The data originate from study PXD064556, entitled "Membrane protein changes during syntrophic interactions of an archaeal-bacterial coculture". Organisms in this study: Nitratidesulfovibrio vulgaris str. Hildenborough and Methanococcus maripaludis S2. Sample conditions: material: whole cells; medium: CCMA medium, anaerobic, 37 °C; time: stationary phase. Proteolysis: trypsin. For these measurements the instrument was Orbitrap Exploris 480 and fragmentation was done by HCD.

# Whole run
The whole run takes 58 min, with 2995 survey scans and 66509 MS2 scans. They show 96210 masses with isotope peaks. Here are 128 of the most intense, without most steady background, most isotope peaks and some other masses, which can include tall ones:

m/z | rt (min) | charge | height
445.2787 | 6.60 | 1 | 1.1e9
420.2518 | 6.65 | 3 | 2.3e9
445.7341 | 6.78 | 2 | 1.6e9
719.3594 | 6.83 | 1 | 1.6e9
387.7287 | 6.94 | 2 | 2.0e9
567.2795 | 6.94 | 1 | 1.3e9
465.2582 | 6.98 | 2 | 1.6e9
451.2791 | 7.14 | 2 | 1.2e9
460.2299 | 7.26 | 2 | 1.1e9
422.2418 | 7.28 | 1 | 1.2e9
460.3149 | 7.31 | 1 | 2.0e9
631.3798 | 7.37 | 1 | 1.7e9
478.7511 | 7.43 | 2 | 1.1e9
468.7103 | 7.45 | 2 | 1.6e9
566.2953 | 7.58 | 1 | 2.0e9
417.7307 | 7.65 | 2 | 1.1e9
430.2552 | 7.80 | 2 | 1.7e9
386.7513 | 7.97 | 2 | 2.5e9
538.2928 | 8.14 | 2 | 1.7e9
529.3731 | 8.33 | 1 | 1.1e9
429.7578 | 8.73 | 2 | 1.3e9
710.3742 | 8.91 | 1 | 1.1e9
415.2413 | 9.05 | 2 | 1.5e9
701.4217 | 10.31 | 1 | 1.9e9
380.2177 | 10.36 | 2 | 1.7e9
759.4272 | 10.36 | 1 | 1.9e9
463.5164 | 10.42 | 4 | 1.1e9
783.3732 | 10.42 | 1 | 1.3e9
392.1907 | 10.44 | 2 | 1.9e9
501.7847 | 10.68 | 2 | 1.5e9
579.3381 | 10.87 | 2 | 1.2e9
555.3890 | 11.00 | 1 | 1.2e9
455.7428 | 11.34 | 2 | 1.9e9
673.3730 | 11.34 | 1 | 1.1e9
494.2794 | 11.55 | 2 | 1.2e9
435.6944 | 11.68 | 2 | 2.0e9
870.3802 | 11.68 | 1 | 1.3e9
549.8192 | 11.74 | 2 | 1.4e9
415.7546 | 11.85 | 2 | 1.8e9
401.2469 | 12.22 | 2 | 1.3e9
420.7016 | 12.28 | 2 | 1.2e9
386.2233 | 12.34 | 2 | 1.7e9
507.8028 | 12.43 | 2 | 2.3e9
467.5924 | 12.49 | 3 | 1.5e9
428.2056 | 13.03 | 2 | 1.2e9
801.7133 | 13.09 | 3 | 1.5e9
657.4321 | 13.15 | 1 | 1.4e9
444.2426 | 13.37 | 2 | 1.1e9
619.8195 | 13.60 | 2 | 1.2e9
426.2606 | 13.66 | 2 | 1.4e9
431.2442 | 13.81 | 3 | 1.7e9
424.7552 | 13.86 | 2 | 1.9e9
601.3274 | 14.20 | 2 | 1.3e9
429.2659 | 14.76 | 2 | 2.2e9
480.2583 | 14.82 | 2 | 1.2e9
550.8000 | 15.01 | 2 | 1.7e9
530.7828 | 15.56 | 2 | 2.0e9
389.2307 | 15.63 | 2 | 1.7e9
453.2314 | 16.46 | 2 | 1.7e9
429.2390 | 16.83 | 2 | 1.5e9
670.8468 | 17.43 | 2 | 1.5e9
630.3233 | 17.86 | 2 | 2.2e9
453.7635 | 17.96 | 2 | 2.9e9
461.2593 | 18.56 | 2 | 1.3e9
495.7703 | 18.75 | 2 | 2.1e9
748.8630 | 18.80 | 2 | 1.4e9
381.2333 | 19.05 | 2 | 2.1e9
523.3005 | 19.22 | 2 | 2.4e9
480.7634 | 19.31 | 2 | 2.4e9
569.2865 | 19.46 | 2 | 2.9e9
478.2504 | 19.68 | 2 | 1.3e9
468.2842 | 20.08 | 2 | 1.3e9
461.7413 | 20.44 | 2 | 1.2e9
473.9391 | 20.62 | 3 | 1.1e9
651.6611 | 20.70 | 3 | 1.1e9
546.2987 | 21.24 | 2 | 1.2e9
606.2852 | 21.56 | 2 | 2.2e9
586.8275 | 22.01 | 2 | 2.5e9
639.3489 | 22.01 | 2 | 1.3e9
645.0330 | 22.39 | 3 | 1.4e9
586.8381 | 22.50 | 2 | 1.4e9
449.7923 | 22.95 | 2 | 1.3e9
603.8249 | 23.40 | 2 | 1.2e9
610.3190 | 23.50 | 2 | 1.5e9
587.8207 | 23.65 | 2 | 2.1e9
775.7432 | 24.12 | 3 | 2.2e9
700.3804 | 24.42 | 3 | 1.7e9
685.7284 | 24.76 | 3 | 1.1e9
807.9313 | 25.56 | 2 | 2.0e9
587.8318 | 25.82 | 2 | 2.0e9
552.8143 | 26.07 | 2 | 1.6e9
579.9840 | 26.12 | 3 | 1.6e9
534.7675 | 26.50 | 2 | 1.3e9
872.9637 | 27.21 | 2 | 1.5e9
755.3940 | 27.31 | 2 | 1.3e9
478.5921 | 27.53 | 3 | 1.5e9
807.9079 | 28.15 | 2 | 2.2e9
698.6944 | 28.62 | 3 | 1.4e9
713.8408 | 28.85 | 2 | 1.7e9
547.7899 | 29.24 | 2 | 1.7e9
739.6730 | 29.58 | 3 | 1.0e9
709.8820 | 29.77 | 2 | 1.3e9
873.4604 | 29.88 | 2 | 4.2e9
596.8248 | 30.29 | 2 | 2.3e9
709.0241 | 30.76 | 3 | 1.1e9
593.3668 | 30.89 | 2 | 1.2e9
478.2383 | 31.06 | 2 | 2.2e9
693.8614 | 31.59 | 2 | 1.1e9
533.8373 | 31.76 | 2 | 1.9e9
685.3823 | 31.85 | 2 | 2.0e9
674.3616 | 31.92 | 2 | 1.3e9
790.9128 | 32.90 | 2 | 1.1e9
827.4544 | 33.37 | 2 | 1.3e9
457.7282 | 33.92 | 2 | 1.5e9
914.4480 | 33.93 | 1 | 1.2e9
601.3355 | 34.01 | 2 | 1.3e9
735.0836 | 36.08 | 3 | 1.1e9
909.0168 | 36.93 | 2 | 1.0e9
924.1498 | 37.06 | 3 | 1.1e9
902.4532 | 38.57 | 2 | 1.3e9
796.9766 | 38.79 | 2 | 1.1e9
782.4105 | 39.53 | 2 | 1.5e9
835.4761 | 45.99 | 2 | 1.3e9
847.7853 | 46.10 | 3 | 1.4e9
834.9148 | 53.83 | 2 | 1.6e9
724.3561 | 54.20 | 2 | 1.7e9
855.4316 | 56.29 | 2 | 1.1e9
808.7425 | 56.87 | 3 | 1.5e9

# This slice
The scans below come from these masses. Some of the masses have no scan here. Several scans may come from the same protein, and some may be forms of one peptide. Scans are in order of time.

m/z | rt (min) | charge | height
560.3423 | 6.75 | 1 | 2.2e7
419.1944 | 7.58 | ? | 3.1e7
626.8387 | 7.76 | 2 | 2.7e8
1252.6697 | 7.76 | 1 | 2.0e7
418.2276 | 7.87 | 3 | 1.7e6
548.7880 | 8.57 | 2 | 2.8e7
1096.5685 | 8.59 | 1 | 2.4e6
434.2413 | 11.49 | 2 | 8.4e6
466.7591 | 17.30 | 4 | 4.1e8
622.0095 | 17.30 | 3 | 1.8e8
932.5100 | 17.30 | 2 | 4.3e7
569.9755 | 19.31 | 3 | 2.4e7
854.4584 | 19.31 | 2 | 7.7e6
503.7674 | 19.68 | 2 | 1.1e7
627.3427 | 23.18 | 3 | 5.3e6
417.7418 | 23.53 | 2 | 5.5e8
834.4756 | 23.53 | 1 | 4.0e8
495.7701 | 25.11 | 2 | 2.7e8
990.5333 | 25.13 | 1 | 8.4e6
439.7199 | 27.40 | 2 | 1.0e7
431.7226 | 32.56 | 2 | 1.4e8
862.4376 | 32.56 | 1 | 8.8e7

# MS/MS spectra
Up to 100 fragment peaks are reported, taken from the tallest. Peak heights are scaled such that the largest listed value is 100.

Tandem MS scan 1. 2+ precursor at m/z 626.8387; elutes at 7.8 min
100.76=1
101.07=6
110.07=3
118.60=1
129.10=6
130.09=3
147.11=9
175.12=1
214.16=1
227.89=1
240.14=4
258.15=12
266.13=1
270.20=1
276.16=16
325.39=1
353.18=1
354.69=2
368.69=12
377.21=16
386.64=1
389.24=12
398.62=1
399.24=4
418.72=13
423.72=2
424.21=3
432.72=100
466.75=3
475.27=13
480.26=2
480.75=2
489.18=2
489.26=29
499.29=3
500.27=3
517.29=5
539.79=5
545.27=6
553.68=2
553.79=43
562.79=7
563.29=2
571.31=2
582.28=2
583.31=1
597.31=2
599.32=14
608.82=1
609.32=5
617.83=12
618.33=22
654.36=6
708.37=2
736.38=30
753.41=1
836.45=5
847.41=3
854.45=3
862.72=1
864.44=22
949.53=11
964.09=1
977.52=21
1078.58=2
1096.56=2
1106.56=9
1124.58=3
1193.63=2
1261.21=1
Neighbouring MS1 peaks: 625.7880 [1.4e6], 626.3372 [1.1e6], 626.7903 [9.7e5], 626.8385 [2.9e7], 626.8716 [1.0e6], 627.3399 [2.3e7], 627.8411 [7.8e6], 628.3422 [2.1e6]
Top candidate: RLEAEHQIEK
Certainty: almost certain, 99%
Source protein: Ketol-acid reductoisomerase (NADP(+)) (ilvC, Q72CA6, Nitratidesulfovibrio vulgaris)
Peaks accounted for: 432.72 b7++; 553.79 b9++; 736.38 b6; 489.26 b8++; 864.44 b7; 618.33 precursor-NH3++; 977.52 b8; 276.16 y2; 599.32 b5; 418.72 y7-H2O++; 258.15 y2-H2O; 368.69 b6++; 617.83 precursor-H2O++; 389.24 y3; 949.53 a8; 1106.56 b9; 147.11 y1; 545.27 b9-NH3++; 129.10 y1-H2O; 654.36 y5; 101.07 Imm-Q; 517.29 y4; 836.45 a7; 399.24 b3; 847.41 b7-NH3; 130.09 y1-NH3; 110.07 Imm-H; 424.21 b7-NH3++; 500.27 y4-NH3; 854.45 y7; 499.29 y4-H2O; 480.26 b8-H2O++; 1096.56 y9; 423.72 b7-H2O++; 480.75 b8-NH3++; 266.13 int. HQ; 270.20 b2

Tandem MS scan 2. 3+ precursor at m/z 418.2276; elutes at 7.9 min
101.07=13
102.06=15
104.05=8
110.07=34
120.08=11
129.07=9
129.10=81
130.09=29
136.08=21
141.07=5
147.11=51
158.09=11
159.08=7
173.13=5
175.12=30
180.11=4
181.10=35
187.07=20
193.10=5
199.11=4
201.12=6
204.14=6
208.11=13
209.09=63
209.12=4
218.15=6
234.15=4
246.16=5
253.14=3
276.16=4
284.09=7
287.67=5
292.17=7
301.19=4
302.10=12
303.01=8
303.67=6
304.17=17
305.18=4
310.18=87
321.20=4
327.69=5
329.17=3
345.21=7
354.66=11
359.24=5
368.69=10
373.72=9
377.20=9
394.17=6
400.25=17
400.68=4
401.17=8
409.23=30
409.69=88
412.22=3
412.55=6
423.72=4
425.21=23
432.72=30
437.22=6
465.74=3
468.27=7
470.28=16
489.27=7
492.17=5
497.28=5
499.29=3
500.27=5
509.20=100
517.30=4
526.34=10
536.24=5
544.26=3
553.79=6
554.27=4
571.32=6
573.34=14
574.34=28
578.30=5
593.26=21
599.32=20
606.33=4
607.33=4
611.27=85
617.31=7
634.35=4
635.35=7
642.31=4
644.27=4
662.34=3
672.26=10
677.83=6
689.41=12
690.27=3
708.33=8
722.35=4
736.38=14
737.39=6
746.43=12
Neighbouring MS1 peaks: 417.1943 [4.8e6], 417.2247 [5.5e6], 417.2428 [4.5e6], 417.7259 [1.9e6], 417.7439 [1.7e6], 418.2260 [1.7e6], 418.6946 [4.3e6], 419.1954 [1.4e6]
Same neutral mass as scan 1, in a different charge state and at about the same time. Recurring here: that scan's b6, b6++, b7++, b8++, b9++, y1, y2 and y4.
Top candidate: RLEAEHQIEK
Certainty: almost certain, 99%
Source protein: Ketol-acid reductoisomerase (NADP(+)) (ilvC, Q72CA6, Nitratidesulfovibrio vulgaris)
Peaks accounted for: 129.10 y1-H2O; 147.11 y1; 110.07 Imm-H; 432.72 b7++; 130.09 y1-NH3; 599.32 b5; 470.28 b4; 102.06 Imm-E; 736.38 b6; 101.07 Imm-Q; 368.69 b6++; 489.27 b8++; 553.79 b9++; 571.32 a5; 412.55 precursor-NH3+++; 500.27 y4-NH3; 327.69 y5++; 517.30 y4; 423.72 b7-H2O++; 276.16 y2; 412.22 precursor-H2O+++; 499.29 y4-H2O

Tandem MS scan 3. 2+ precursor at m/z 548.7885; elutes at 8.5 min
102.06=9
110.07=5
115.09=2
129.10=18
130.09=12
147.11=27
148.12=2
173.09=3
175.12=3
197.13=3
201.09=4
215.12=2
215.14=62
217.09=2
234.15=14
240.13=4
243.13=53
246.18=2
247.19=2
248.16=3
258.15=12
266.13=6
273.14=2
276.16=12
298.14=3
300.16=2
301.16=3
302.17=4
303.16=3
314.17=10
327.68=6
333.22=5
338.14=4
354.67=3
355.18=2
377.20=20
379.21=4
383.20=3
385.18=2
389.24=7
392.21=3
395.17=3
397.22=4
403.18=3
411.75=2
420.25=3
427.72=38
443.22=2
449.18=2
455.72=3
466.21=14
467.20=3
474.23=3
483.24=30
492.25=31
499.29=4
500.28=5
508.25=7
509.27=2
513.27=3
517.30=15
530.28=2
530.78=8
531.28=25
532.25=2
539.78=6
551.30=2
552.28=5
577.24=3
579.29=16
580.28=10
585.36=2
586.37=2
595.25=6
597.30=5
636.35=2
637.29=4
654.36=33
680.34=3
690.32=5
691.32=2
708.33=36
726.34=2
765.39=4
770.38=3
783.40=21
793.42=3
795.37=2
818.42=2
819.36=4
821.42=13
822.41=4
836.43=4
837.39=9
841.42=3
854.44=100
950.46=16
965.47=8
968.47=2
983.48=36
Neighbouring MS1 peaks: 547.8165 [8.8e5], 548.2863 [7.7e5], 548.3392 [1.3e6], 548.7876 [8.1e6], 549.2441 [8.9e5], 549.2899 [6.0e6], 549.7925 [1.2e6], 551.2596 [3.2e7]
Compared with scan 2, this peptide measures about 156.10 Da lighter. The peaks in common include scan 2's y1, y2, y4 and y5++. Moved by the same mass, divided by the ion's charge: that scan's b4 to 314.17 (b3 here), b5 to 443.22 (b4 here), b6 to 580.28 (b5 here), b7++ to 354.67 (b6++ here).
Top candidate: LEAEHQIEK
Certainty: almost certain, 99%
Source protein: Ketol-acid reductoisomerase (NADP(+)) (ilvC, Q72CA6, Nitratidesulfovibrio vulgaris)
Peaks accounted for: 854.44 y7; 215.14 a2; 243.13 b2; 427.72 y7++; 983.48 y8; 708.33 b6; 654.36 y5; 492.25 y8++; 483.24 y8-H2O++; 147.11 y1; 783.40 y6; 129.10 y1-H2O; 950.46 b8; 517.30 y4; 466.21 int. AEHQ; 821.42 b7; 276.16 y2; 130.09 y1-NH3; 258.15 y2-H2O; 314.17 b3; 580.28 b5; 102.06 Imm-E; 965.47 y8-H2O; 389.24 y3; 508.25 int. EHQI; 266.13 int. HQ; 327.68 y5++; 110.07 Imm-H; 690.32 b6-H2O; 500.28 y4-NH3; 552.28 a5; 836.43 y7-H2O; 499.29 y4-H2O; 201.09 int. EA; 379.21 int. HQI; 765.39 y6-H2O; 173.09 int. EA-CO; 383.20 y6-H2O++; 395.17 int. EHQ; 680.34 a6; 354.67 b6++; 392.21 y6++; 793.42 a7; 443.22 b4; 636.35 y5-H2O; 148.12 y1 13C

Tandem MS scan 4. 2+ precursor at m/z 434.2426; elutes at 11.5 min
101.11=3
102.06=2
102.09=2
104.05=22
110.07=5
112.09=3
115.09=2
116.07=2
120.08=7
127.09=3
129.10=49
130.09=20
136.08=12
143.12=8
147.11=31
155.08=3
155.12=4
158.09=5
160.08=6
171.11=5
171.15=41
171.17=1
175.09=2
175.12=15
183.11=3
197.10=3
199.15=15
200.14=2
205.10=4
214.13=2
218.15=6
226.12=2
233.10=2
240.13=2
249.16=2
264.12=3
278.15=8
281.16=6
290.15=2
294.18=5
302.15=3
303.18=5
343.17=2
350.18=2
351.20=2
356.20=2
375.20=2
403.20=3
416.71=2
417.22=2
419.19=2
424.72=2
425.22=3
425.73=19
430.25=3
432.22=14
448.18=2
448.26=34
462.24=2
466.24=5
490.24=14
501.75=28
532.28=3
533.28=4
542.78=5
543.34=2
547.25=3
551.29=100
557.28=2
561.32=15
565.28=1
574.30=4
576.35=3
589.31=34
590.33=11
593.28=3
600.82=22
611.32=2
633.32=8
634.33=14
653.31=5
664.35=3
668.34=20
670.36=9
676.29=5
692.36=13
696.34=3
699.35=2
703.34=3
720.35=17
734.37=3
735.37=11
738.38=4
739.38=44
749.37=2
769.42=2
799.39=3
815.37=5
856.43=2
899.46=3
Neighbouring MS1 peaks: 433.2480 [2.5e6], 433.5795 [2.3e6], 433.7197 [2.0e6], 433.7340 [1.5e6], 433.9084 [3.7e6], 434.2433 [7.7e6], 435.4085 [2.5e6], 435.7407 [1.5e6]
Top candidate: KAGYPGFK
Certainty: almost certain, 99%
Source protein: Ketol-acid reductoisomerase (NADP(+)) (ilvC, Q72CA6, Nitratidesulfovibrio vulgaris)
Peaks accounted for: 129.10 y1-H2O; 739.38 y7; 448.26 y4; 147.11 y1; 130.09 y1-NH3; 668.34 y6; 425.73 precursor-NH3++; 136.08 Imm-Y; 120.08 Imm-F; 294.18 y2; 574.30 b6; 183.11 b2-NH3; 302.15 int. PGF; 101.11 a1; 430.25 y4-H2O; 403.20 b4-NH3; 351.20 y3; 200.14 b2; 611.32 y5; 557.28 b6-NH3; 240.13 b3-NH3

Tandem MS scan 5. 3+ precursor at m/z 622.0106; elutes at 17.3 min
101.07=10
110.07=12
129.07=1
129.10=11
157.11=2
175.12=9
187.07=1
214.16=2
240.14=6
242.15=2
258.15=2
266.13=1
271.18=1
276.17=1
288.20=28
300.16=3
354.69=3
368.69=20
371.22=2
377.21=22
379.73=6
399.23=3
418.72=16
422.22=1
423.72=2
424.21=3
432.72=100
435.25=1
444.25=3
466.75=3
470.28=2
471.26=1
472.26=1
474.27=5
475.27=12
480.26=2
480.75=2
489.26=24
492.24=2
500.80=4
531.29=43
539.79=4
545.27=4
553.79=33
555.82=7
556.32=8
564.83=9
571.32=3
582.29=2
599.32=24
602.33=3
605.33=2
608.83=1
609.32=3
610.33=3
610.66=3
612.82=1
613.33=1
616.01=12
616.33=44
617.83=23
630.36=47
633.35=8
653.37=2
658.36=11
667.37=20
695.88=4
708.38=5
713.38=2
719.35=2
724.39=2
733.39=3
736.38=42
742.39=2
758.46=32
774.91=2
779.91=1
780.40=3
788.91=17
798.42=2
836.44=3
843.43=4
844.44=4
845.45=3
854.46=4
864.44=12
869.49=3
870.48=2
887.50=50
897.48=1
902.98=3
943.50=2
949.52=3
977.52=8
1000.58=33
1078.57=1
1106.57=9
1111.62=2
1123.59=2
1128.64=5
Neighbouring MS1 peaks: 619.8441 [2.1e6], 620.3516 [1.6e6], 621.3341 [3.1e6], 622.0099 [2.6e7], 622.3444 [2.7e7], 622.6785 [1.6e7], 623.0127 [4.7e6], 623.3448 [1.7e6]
Relative to scan 1, this peptide measures about 611.35 Da heavier. Recurring here: that scan's b6, b6++, b7, b7++, b8, b8++, b9 and b9++. Shifted by that mass: scan 1's y1 to 758.46 (y7 here), y2 to 887.50 (y8 here), y3 to 1000.58 (y9 here), y4 to 1128.64 (y10 here).
Top candidate: RLEAEHQIEKVGGELR
Certainty: almost certain, 99%
Source protein: Ketol-acid reductoisomerase (NADP(+)) (ilvC, Q72CA6, Nitratidesulfovibrio vulgaris)
Peaks accounted for: 432.72 b7++; 887.50 y8; 630.36 y6; 616.33 precursor-NH3+++; 531.29 y5; 736.38 b6; 1000.58 y9; 553.79 b9++; 758.46 y7; 288.20 y2; 489.26 b8++; 599.32 b5; 617.83 b10++; 667.37 b11++; 368.69 b6++; 788.91 b14++; 110.07 Imm-H; 616.01 precursor-H2O+++; 864.44 b7; 658.36 b11-H2O++; 101.07 Imm-Q; 1106.57 b9; 175.12 y1; 564.83 y10++; 633.35 y11++; 556.32 y10-NH3++; 977.52 b8; 555.82 y10-H2O++; 379.73 y7++; 240.14 int. EK-H2O; 1128.64 y10; 708.38 a6; 474.27 y4; 545.27 b9-NH3++; 500.80 y9++; 854.46 y15++; 695.88 b12++; 869.49 y8-H2O; 949.52 a8; 571.32 a5; 444.25 y8++; 609.32 b10-NH3++; 300.16 int. GEL; 399.23 b3; 845.45 b15++; 424.21 b7-NH3++; 780.40 b14-NH3++; 836.44 b15-H2O++; 733.39 y13++; 582.29 b5-NH3; 214.16 int. QI-CO; 157.11 y1-H2O; 258.15 int. EK; 423.72 b7-H2O++; 371.22 y7-NH3++; 480.75 b8-NH3++; 719.35 b6-NH3; 870.48 y8-NH3; 480.26 b8-H2O++; 242.15 int. QI; 1111.62 y10-NH3; 724.39 b13++; 187.07 int. GE; 1078.57 a9; 608.83 b10-H2O++; 266.13 int. HQ; 435.25 y8-H2O++; 779.91 b14-H2O++; 271.18 y2-NH3

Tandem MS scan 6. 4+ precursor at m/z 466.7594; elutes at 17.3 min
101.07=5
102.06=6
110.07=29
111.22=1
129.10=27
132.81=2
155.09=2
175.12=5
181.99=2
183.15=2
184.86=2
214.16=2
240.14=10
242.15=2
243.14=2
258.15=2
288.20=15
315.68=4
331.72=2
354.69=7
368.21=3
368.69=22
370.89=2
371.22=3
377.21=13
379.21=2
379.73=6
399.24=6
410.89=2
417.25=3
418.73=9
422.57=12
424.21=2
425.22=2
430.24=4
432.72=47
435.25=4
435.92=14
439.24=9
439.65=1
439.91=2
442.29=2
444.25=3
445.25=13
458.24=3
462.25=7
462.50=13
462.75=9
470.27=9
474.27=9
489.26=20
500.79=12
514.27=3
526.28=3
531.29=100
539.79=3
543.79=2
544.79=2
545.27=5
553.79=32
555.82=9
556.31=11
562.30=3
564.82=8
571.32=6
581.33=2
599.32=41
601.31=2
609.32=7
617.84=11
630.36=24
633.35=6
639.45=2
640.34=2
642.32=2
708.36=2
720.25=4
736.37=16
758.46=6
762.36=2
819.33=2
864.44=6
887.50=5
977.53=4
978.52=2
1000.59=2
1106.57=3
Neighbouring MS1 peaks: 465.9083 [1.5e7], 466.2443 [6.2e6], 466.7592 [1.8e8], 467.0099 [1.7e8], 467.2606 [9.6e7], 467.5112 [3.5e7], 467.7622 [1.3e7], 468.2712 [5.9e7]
Same neutral mass as scan 5, at another charge and at about the same time. Shared peaks include that scan's y6, y7, y7++, y8, y8++, y9, y9++ and y11++.
Top candidate: RLEAEHQIEKVGGELR
Certainty: almost certain, 99%
Source protein: Ketol-acid reductoisomerase (NADP(+)) (ilvC, Q72CA6, Nitratidesulfovibrio vulgaris)
Peaks accounted for: 531.29 y5; 432.72 b7++; 599.32 b5; 553.79 b9++; 110.07 Imm-H; 630.36 y6; 368.69 b6++; 489.26 b8++; 736.37 b6; 288.20 y2; 462.50 precursor-NH3++++; 445.25 b11+++; 422.57 y11+++; 500.79 y9++; 617.84 b10++; 556.31 y10-NH3++; 240.14 int. EK-H2O; 474.27 y4; 462.75 precursor-NH3++++ 13C; 470.27 b4; 555.82 y10-H2O++; 609.32 b10-NH3++; 462.25 precursor-H2O++++; 758.46 y7; 102.06 Imm-E; 399.24 b3; 864.44 b7; 379.73 y7++; 571.32 a5; 633.35 y11++; 545.27 b9-NH3++; 175.12 y1; 887.50 y8; 101.07 Imm-Q; 315.68 y6++; 977.53 b8; 435.25 y8-H2O++; 1106.57 b9; 444.25 y8++; 526.28 b14+++; 417.25 y3; 514.27 y5-NH3; 371.22 y7-NH3++; 1000.59 y9; 544.79 b9-H2O++; 258.15 int. EK; 379.21 int. HQI; 214.16 int. QI-CO; 243.14 int. LE; 242.15 int. QI; 424.21 b7-NH3++

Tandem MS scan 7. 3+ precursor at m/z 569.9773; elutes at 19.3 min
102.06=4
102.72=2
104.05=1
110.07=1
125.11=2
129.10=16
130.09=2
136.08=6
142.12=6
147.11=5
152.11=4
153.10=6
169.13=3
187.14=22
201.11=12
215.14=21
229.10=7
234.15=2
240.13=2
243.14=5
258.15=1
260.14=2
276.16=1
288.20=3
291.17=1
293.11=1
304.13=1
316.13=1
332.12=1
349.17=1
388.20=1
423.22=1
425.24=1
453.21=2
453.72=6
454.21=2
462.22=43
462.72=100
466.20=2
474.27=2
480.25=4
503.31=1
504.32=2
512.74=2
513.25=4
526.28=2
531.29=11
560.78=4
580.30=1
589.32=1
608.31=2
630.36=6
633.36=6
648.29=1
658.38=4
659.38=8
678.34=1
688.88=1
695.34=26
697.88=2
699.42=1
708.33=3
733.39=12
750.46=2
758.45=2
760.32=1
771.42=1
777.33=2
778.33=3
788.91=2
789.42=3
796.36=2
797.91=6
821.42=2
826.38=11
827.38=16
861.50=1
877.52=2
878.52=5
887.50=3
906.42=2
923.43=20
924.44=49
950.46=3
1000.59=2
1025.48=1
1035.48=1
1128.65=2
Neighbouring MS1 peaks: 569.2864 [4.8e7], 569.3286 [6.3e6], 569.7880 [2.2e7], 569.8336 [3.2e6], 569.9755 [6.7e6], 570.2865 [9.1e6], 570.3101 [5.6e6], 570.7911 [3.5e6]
Compared with scan 6, this peptide measures about 156.10 Da lighter. Recurring here: that scan's y2, y4, y5, y6, y7, y8, y9 and y11++. Moved by the same mass: that scan's b3 to 243.14 (b2 here), b7 to 708.33 (b6 here), b8 to 821.42 (b7 here), b9 to 950.46 (b8 here).
Top candidate: LEAEHQIEKVGGELR
Certainty: almost certain, 99%
Source protein: Ketol-acid reductoisomerase (NADP(+)) (ilvC, Q72CA6, Nitratidesulfovibrio vulgaris)
Peaks accounted for: 215.14 a2; 733.39 y13++; 531.29 y5; 630.36 y6; 633.36 y11++; 797.91 y14++; 243.14 b2; 102.06 Imm-E; 950.46 b8; 288.20 y2; 708.33 b6; 887.50 y8; 758.45 y7; 1000.59 y9; 788.91 y14-H2O++; 1128.65 y10; 697.88 y12++; 821.42 b7; 474.27 y4; 110.07 Imm-H; 589.32 b10++; 580.30 b10-H2O++; 688.88 y12-H2O++
Looks chimeric with: LTPMSQGFEK (2+), giving 147.11 y1; 276.16 y2; 480.25 y4; 608.31 y5; 695.34 y6; 826.38 y7; 923.43 y8

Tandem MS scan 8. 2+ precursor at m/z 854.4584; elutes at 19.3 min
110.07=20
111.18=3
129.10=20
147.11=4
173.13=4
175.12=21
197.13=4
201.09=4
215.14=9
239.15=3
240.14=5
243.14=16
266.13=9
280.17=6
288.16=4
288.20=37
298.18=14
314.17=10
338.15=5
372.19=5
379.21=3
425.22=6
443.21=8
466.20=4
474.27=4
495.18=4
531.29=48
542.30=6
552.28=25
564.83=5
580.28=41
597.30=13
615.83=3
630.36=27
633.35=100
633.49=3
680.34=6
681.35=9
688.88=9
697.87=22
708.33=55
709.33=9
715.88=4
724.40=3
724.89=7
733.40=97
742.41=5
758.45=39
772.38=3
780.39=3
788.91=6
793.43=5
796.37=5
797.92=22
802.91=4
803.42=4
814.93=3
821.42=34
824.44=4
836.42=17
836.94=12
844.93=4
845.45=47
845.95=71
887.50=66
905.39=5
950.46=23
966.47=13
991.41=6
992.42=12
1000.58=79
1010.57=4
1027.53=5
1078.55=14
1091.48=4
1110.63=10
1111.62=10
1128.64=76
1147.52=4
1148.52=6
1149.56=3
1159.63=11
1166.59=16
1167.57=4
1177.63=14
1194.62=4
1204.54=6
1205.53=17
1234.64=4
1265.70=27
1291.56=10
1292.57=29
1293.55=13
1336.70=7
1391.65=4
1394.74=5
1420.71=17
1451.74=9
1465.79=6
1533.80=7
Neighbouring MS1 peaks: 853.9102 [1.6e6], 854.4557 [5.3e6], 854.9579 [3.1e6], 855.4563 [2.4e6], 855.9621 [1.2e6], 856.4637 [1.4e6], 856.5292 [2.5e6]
Same neutral mass as scan 7, in a different charge state and at about the same time. Recurring here: scan 7's y7, y8, y9, y10, y11++, y12++, y13++ and y14++.
Top candidate: LEAEHQIEKVGGELR
Certainty: almost certain, 99%
Source protein: Ketol-acid reductoisomerase (NADP(+)) (ilvC, Q72CA6, Nitratidesulfovibrio vulgaris)
Peaks accounted for: 633.35 y11++; 733.40 y13++; 1000.58 y9; 1128.64 y10; 845.95 precursor-NH3++; 887.50 y8; 708.33 b6; 531.29 y5; 845.45 precursor-H2O++; 580.28 b5; 758.45 y7; 288.20 y2; 821.42 b7; 1265.70 y11; 630.36 y6; 552.28 a5; 950.46 b8; 697.87 y12++; 797.92 y14++; 175.12 y1; 110.07 Imm-H; 1420.71 b13; 243.14 b2; 1078.55 b9; 1177.63 b10; 1111.62 y10-NH3; 1110.63 y10-H2O; 314.17 b3; 266.13 int. HQ; 215.14 a2; 688.88 y12-H2O++; 443.21 b4; 724.89 y13-NH3++; 1533.80 b14; 680.34 a6; 1465.79 y13; 788.91 y14-H2O++; 564.83 y10++; 1394.74 y12; 338.15 int. AEH; 793.43 a7; 201.09 int. EA; 466.20 int. AEHQ; 1234.64 b11; 474.27 y4; 379.21 int. HQI

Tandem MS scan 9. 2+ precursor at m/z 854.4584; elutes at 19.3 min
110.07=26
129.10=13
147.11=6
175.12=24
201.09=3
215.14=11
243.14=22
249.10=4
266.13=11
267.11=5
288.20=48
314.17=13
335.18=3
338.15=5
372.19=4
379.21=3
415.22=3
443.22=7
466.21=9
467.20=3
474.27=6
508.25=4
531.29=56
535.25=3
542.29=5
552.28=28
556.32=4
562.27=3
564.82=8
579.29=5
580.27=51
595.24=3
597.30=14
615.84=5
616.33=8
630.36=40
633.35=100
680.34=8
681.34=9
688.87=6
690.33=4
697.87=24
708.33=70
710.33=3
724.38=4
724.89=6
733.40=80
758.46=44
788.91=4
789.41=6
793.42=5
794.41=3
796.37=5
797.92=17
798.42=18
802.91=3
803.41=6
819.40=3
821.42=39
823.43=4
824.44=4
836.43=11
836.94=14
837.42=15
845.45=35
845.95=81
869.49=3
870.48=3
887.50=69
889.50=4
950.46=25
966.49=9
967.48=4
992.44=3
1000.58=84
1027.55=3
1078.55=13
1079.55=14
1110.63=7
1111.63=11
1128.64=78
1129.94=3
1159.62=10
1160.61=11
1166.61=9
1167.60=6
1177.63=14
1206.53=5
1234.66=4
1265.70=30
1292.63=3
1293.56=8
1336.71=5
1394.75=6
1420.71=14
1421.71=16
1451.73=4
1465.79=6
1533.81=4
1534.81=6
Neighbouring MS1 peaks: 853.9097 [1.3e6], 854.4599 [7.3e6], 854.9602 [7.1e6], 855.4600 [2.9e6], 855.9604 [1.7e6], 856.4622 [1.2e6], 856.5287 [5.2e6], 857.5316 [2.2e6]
Same precursor as scan 8 and at about the same time. Shared peaks include that scan's y10++, y11, y11++, y12, y12++, y13, y13++ and y14++.
Top candidate: LEAEHQIEKVGGELR
Certainty: almost certain, 99%
Source protein: Ketol-acid reductoisomerase (NADP(+)) (ilvC, Q72CA6, Nitratidesulfovibrio vulgaris)
Peaks accounted for: 633.35 y11++; 1000.58 y9; 845.95 precursor-NH3++; 733.40 y13++; 1128.64 y10; 708.33 b6; 887.50 y8; 531.29 y5; 580.27 b5; 288.20 y2; 758.46 y7; 630.36 y6; 821.42 b7; 845.45 precursor-H2O++; 1265.70 y11; 552.28 a5; 110.07 Imm-H; 950.46 b8; 697.87 y12++; 175.12 y1; 243.14 b2; 798.42 y14++ 13C; 797.92 y14++; 1421.71 b13 13C; 1420.71 b13; 1177.63 b10; 1079.55 b9 13C; 1078.55 b9; 314.17 b3; 1160.61 b10-H2O 13C; 266.13 int. HQ; 215.14 a2; 1159.62 b10-H2O; 466.21 int. AEHQ; 564.82 y10++; 680.34 a6; 443.22 b4; 1110.63 y10-H2O; 803.41 b7-H2O; 789.41 y14-NH3++; 474.27 y4; 1465.79 y13; 1394.75 y12; 1534.81 b14 13C; 688.87 y12-H2O++; 724.89 y13-NH3++; 793.42 a7; 267.11 int. EH; 338.15 int. AEH; 788.91 y14-H2O++; 1533.81 b14; 556.32 y10-NH3++; 508.25 int. EHQI; 249.10 int. EH-H2O; 690.33 b6-H2O; 201.09 int. EA; 869.49 y8-H2O; 379.21 int. HQI; 415.22 a4; 562.27 b5-H2O; 870.48 y8-NH3

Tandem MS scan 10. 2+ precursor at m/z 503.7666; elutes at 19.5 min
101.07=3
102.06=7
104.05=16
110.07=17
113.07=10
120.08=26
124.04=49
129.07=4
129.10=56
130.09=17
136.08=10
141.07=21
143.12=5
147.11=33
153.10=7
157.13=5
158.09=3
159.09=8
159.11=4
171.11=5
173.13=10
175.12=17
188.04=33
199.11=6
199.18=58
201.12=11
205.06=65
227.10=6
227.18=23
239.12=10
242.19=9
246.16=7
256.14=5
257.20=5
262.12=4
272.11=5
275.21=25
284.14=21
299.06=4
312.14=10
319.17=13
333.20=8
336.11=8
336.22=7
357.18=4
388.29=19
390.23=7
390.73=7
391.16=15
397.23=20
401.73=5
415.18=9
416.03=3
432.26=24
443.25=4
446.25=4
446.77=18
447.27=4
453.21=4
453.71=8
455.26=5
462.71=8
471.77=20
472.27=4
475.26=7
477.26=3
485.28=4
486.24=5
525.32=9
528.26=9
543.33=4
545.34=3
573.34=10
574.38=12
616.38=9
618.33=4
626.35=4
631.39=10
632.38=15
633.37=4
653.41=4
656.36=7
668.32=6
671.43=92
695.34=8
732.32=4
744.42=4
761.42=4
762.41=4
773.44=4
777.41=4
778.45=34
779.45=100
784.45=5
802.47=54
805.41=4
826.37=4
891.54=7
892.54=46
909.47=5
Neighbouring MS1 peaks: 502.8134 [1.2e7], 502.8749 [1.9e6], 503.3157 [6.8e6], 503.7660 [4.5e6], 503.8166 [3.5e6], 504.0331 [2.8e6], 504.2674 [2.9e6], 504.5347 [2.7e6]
Top candidate: GM[Oxidation]MPWLKK
Certainty: almost certain, 99%
Source protein: Ketol-acid reductoisomerase (NADP(+)) (ilvC, Q72CA6, Nitratidesulfovibrio vulgaris)
Peaks accounted for: 671.43 y5; 205.06 b2; 129.10 y1-H2O; 802.47 y6; 147.11 y1; 275.21 y2; 141.07 b2-CH4SO; 397.23 int. PWL; 388.29 y3; 130.09 y1-NH3; 104.05 Imm-M; 574.38 y4; 415.18 int. MPW; 528.26 int. MPWL; 525.32 int. PWLK; 159.09 Imm-W; 336.11 b3; 336.22 y5++; 475.26 y7++; 668.32 b6-CH4SO; 272.11 b3-CH4SO; 401.73 y6++; 257.20 y2-H2O; 732.32 b6

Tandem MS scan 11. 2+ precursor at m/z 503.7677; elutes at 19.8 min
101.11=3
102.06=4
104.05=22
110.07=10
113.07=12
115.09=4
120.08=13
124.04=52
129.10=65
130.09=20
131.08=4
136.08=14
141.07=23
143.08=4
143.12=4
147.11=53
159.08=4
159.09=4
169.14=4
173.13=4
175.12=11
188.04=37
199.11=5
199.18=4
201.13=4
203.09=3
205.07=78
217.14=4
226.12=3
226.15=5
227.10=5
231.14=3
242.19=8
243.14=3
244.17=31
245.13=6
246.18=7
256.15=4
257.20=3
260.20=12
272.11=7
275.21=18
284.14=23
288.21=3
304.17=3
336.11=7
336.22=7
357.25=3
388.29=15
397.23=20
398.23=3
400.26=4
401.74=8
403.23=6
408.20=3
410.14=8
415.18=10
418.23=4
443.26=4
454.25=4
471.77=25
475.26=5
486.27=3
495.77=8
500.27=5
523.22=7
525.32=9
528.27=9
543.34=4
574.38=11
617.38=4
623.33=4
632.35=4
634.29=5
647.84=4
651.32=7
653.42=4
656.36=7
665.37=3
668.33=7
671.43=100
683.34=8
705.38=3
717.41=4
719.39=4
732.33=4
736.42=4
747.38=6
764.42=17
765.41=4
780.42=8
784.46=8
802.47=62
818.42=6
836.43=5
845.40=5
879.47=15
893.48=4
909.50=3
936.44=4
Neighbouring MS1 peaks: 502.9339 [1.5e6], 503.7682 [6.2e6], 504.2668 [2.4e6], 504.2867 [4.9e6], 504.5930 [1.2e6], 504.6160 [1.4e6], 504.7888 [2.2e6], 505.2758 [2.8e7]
The same precursor as scan 10 and at about the same time. Recurring here: that scan's y2, y3, y4, y5, y5++, y6, y6++ and y7++.
Top candidate: GM[Oxidation]MPWLKK
Certainty: almost certain, 99%
Source protein: Ketol-acid reductoisomerase (NADP(+)) (ilvC, Q72CA6, Nitratidesulfovibrio vulgaris)
Peaks accounted for: 671.43 y5; 205.07 b2; 129.10 y1-H2O; 802.47 y6; 147.11 y1; 471.77 precursor-CH4SO++; 141.07 b2-CH4SO; 104.05 Imm-M; 397.23 int. PWL; 130.09 y1-NH3; 275.21 y2; 388.29 y3; 574.38 y4; 415.18 int. MPW; 525.32 int. PWLK; 528.27 int. MPWL; 401.74 y6++; 272.11 b3-CH4SO; 668.33 b6-CH4SO; 336.11 b3; 336.22 y5++; 475.26 y7++; 159.09 Imm-W; 443.26 y7-CH4SO++; 101.11 Imm-K; 257.20 y2-H2O

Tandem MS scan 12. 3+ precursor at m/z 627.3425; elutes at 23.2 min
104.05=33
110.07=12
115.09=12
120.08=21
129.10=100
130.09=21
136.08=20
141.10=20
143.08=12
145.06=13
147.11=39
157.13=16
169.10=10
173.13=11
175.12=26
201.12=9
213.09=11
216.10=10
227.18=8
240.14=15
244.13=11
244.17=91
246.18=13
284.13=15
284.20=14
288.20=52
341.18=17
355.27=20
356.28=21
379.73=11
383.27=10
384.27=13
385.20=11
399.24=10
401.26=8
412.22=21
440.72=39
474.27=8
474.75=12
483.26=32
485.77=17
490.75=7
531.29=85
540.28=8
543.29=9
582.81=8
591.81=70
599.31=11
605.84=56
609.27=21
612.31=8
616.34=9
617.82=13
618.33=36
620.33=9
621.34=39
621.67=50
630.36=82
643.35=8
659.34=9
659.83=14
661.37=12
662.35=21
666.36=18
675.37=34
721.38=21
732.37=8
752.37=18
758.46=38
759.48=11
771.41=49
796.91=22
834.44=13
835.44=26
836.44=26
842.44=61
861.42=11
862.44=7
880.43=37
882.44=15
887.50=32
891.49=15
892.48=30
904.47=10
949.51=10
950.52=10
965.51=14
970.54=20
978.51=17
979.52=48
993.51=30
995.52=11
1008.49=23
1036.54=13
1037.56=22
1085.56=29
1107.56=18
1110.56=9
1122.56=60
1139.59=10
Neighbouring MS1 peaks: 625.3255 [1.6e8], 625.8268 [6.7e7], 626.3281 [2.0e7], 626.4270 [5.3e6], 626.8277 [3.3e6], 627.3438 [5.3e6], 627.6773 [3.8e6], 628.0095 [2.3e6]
Against scan 5, this peptide measures about 16.00 Da heavier. The peaks in common include that scan's y1, y2, y4, y5, y6, y7, y7++ and y8. Shifted by that mass, divided by the ion's charge: scan 5's b6 to 752.37, b7 to 880.43, b7++ to 440.72, b8 to 993.51, b9 to 1122.56.
Top candidate: RLEAEH[Oxidation]QIEKVGGELR
Certainty: highly likely, 90%
Source protein: Ketol-acid reductoisomerase (NADP(+)) (ilvC, Q72CA6, Nitratidesulfovibrio vulgaris)
Peaks accounted for: 531.29 y5; 630.36 y6; 1122.56 b9; 288.20 y2; 621.67 precursor-NH3+++; 440.72 b7++; 621.34 precursor-H2O+++; 758.46 y7; 880.43 b7; 675.37 b11++; 887.50 y8; 993.51 b8; 175.12 y1; 796.91 b14++; 752.37 b6; 666.36 b11-H2O++; 965.51 a8; 110.07 Imm-H; 379.73 y7++; 599.31 b5; 399.24 b3; 474.27 y4

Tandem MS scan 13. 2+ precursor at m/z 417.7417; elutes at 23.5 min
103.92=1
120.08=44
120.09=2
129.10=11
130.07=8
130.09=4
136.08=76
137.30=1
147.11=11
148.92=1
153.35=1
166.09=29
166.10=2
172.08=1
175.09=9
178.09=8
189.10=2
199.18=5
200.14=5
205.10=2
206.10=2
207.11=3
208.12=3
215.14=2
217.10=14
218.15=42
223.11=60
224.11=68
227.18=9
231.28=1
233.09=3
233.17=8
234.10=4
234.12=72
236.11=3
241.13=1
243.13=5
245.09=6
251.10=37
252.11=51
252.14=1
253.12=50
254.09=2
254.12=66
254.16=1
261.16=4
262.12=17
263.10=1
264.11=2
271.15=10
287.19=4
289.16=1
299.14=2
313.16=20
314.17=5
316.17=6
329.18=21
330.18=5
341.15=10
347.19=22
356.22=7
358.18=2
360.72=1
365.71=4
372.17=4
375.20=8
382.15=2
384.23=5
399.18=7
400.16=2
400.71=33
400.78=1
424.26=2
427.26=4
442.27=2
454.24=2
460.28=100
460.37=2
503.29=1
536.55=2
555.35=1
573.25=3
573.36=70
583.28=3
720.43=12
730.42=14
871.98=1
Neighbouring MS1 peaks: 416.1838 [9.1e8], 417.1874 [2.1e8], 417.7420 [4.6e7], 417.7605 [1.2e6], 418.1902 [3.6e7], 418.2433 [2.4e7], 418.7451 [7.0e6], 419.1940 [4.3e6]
Top candidate: NFILEAK
Certainty: almost certain, 99%
Source protein: Ketol-acid reductoisomerase (NADP(+)) (ilvC, Q72CA6, Nitratidesulfovibrio vulgaris)
Peaks accounted for: 460.28 y4; 234.12 a2; 573.36 y5; 120.08 Imm-F; 218.15 y2; 347.19 y3; 329.18 y3-H2O; 262.12 b2; 720.43 y6; 147.11 y1; 129.10 y1-H2O; 375.20 b3; 356.22 int. ILE; 245.09 b2-NH3; 314.17 int. LEA; 200.14 y2-H2O; 130.09 y1-NH3; 427.26 int. ILEA; 287.19 y5++; 358.18 b3-NH3; 442.27 y4-H2O; 360.72 y6++; 503.29 int. FILE

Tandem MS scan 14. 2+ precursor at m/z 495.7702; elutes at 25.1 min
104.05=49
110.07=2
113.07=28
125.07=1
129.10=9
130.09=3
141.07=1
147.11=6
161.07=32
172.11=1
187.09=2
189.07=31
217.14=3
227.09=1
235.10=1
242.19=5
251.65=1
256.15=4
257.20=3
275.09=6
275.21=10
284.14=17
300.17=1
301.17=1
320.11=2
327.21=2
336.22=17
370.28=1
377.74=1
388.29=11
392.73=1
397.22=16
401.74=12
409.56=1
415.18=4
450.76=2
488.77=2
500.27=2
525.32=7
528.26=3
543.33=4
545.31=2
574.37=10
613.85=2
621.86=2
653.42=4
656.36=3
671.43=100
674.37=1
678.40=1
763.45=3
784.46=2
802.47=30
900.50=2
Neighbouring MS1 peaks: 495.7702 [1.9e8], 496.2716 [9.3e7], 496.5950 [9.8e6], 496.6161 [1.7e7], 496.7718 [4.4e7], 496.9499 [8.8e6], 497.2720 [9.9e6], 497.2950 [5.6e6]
Relative to scan 10, the neutral mass is about 15.99 Da lighter. The peaks in common include that scan's y1, y2, y3, y4, y5, y5++, y6 and y6++. Moved by the same mass: that scan's b2 to 189.07, b3 to 320.11.
Top candidate: GMMPWLKK
Certainty: almost certain, 99%
Source protein: Ketol-acid reductoisomerase (NADP(+)) (ilvC, Q72CA6, Nitratidesulfovibrio vulgaris)
Peaks accounted for: 671.43 y5; 104.05 Imm-M; 161.07 a2; 189.07 b2; 802.47 y6; 284.14 int. PW; 336.22 y5++; 397.22 int. PWL; 401.74 y6++; 388.29 y3; 275.21 y2; 574.37 y4; 129.10 y1-H2O; 525.32 int. PWLK; 147.11 y1; 242.19 int. LK; 256.15 int. PW-CO; 415.18 int. MPW; 130.09 y1-NH3; 257.20 y2-H2O; 528.26 int. MPWL; 320.11 b3; 300.17 int. WL; 370.28 y3-H2O

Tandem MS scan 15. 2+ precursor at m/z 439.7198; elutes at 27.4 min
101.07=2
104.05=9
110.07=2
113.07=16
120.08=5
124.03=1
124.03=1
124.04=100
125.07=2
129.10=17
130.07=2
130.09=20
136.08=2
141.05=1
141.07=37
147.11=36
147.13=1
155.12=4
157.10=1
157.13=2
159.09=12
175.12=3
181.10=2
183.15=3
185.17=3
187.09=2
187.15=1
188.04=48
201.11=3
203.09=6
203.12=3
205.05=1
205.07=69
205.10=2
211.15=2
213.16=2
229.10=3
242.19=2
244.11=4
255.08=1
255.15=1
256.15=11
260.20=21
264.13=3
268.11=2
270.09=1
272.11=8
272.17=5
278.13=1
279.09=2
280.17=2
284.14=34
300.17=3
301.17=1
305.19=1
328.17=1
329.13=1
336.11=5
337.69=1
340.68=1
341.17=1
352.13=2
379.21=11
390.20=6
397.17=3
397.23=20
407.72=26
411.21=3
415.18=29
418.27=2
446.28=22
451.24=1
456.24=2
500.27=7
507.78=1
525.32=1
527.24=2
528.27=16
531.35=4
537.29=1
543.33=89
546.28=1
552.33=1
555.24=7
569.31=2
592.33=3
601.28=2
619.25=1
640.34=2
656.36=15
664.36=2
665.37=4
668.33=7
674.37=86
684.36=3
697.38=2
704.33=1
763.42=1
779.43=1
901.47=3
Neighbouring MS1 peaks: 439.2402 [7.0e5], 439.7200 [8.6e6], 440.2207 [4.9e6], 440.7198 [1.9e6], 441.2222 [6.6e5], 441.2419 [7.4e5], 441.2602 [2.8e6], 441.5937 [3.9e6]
Against scan 10, this peptide measures about 128.09 Da lighter. The peaks in common include scan 10's b2, b3 and y1. Moved by the same mass, divided by the ion's charge: scan 10's y3 to 260.20 (y2 here), y4 to 446.28 (y3 here), y5 to 543.33 (y4 here), y6 to 674.37 (y5 here), y6++ to 337.69 (y5++ here).
Top candidate: GM[Oxidation]MPWLK
Certainty: almost certain, 99%
Source protein: Ketol-acid reductoisomerase (NADP(+)) (ilvC, Q72CA6, Nitratidesulfovibrio vulgaris)
Peaks accounted for: 543.33 y4; 674.37 y5; 205.07 b2; 141.07 b2-CH4SO; 147.11 y1; 284.14 int. PW; 415.18 int. MPW; 407.72 precursor-CH4SO++; 446.28 y3; 260.20 y2; 397.23 int. PWL; 130.09 y1-NH3; 129.10 y1-H2O; 528.27 int. MPWL; 159.09 Imm-W; 379.21 y6-CH4SO++; 256.15 int. PW-CO; 104.05 Imm-M; 272.11 b3-CH4SO; 668.33 b6-CH4SO; 555.24 b5-CH4SO; 272.17 int. WL-CO; 336.11 b3; 229.10 int. MP; 411.21 y6++; 201.11 int. MP-CO; 300.17 int. WL; 242.19 y2-H2O; 279.09 int. M[Oxidation]M; 525.32 y4-H2O; 337.69 y5++

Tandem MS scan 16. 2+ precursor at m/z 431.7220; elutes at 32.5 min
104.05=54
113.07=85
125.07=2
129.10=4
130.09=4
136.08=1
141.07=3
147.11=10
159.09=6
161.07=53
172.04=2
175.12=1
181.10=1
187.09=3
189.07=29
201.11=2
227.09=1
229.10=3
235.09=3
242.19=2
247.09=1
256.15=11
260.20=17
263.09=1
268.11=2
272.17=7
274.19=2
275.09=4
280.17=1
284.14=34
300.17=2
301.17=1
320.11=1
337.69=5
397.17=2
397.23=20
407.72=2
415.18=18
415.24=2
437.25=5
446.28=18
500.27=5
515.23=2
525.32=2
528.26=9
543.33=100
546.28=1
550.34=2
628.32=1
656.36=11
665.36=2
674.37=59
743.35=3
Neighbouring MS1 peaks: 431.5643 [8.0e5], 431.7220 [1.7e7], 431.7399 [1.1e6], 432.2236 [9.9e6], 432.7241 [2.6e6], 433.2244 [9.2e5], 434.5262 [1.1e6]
Against scan 15, this peptide measures about 16.00 Da lighter. The peaks in common include that scan's y1, y2, y3, y4, y5 and y5++. Moved by the same mass: that scan's b2 to 189.07, b3 to 320.11.
Top candidate: GMMPWLK
Certainty: almost certain, 99%
Source protein: Ketol-acid reductoisomerase (NADP(+)) (ilvC, Q72CA6, Nitratidesulfovibrio vulgaris)
Peaks accounted for: 543.33 y4; 674.37 y5; 104.05 Imm-M; 161.07 a2; 284.14 int. PW; 189.07 b2; 397.23 int. PWL; 446.28 y3; 415.18 int. MPW; 260.20 y2; 256.15 int. PW-CO; 147.11 y1; 528.26 int. MPWL; 272.17 y4++; 159.09 Imm-W; 337.69 y5++; 130.09 y1-NH3; 129.10 y1-H2O; 235.09 int. MM-CO; 229.10 int. MP; 201.11 int. MP-CO; 242.19 y2-H2O; 300.17 int. WL; 525.32 y4-H2O; 320.11 b3; 263.09 int. MM
Looks chimeric with: DRWGLDLYVR (3+), giving 175.12 y1; 274.19 y2; 437.25 y3; 515.23 b4; 550.34 y4; 628.32 b5; 665.36 y5; 743.35 b6

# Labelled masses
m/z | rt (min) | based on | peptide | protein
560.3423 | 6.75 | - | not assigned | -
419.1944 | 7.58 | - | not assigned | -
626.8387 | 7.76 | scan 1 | RLEAEHQIEK | ilvC
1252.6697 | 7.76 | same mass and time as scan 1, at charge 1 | RLEAEHQIEK | ilvC
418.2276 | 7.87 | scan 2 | RLEAEHQIEK | ilvC
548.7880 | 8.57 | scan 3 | LEAEHQIEK | ilvC
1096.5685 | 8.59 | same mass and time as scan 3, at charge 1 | LEAEHQIEK | ilvC
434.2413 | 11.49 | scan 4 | KAGYPGFK | ilvC
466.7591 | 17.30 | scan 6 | RLEAEHQIEKVGGELR | ilvC
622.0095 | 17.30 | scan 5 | RLEAEHQIEKVGGELR | ilvC
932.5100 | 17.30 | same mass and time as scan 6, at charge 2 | RLEAEHQIEKVGGELR | ilvC
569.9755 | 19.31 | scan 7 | LEAEHQIEKVGGELR | ilvC
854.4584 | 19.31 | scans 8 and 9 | LEAEHQIEKVGGELR | ilvC
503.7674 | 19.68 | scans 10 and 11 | GM[Oxidation]MPWLKK | ilvC
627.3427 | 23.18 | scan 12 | RLEAEH[Oxidation]QIEKVGGELR | ilvC
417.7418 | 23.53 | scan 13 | NFILEAK | ilvC
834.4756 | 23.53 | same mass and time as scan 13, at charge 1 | NFILEAK | ilvC
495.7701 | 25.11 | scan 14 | GMMPWLKK | ilvC
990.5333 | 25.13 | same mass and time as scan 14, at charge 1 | GMMPWLKK | ilvC
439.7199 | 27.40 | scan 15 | GM[Oxidation]MPWLK | ilvC
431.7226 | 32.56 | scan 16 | GMMPWLK | ilvC
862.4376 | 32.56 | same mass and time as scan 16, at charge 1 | GMMPWLK | ilvC

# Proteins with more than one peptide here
- Scans 1, 2, 3, 4, 5, 6, 7, 8, 9, 10, 11, 12, 13, 14, 15 and 16: 8 peptides of Ketol-acid reductoisomerase (NADP(+)) (ilvC, Q72CA6, Nitratidesulfovibrio vulgaris). These scans cover residues 289-302 and 306-329 of its 331 residues.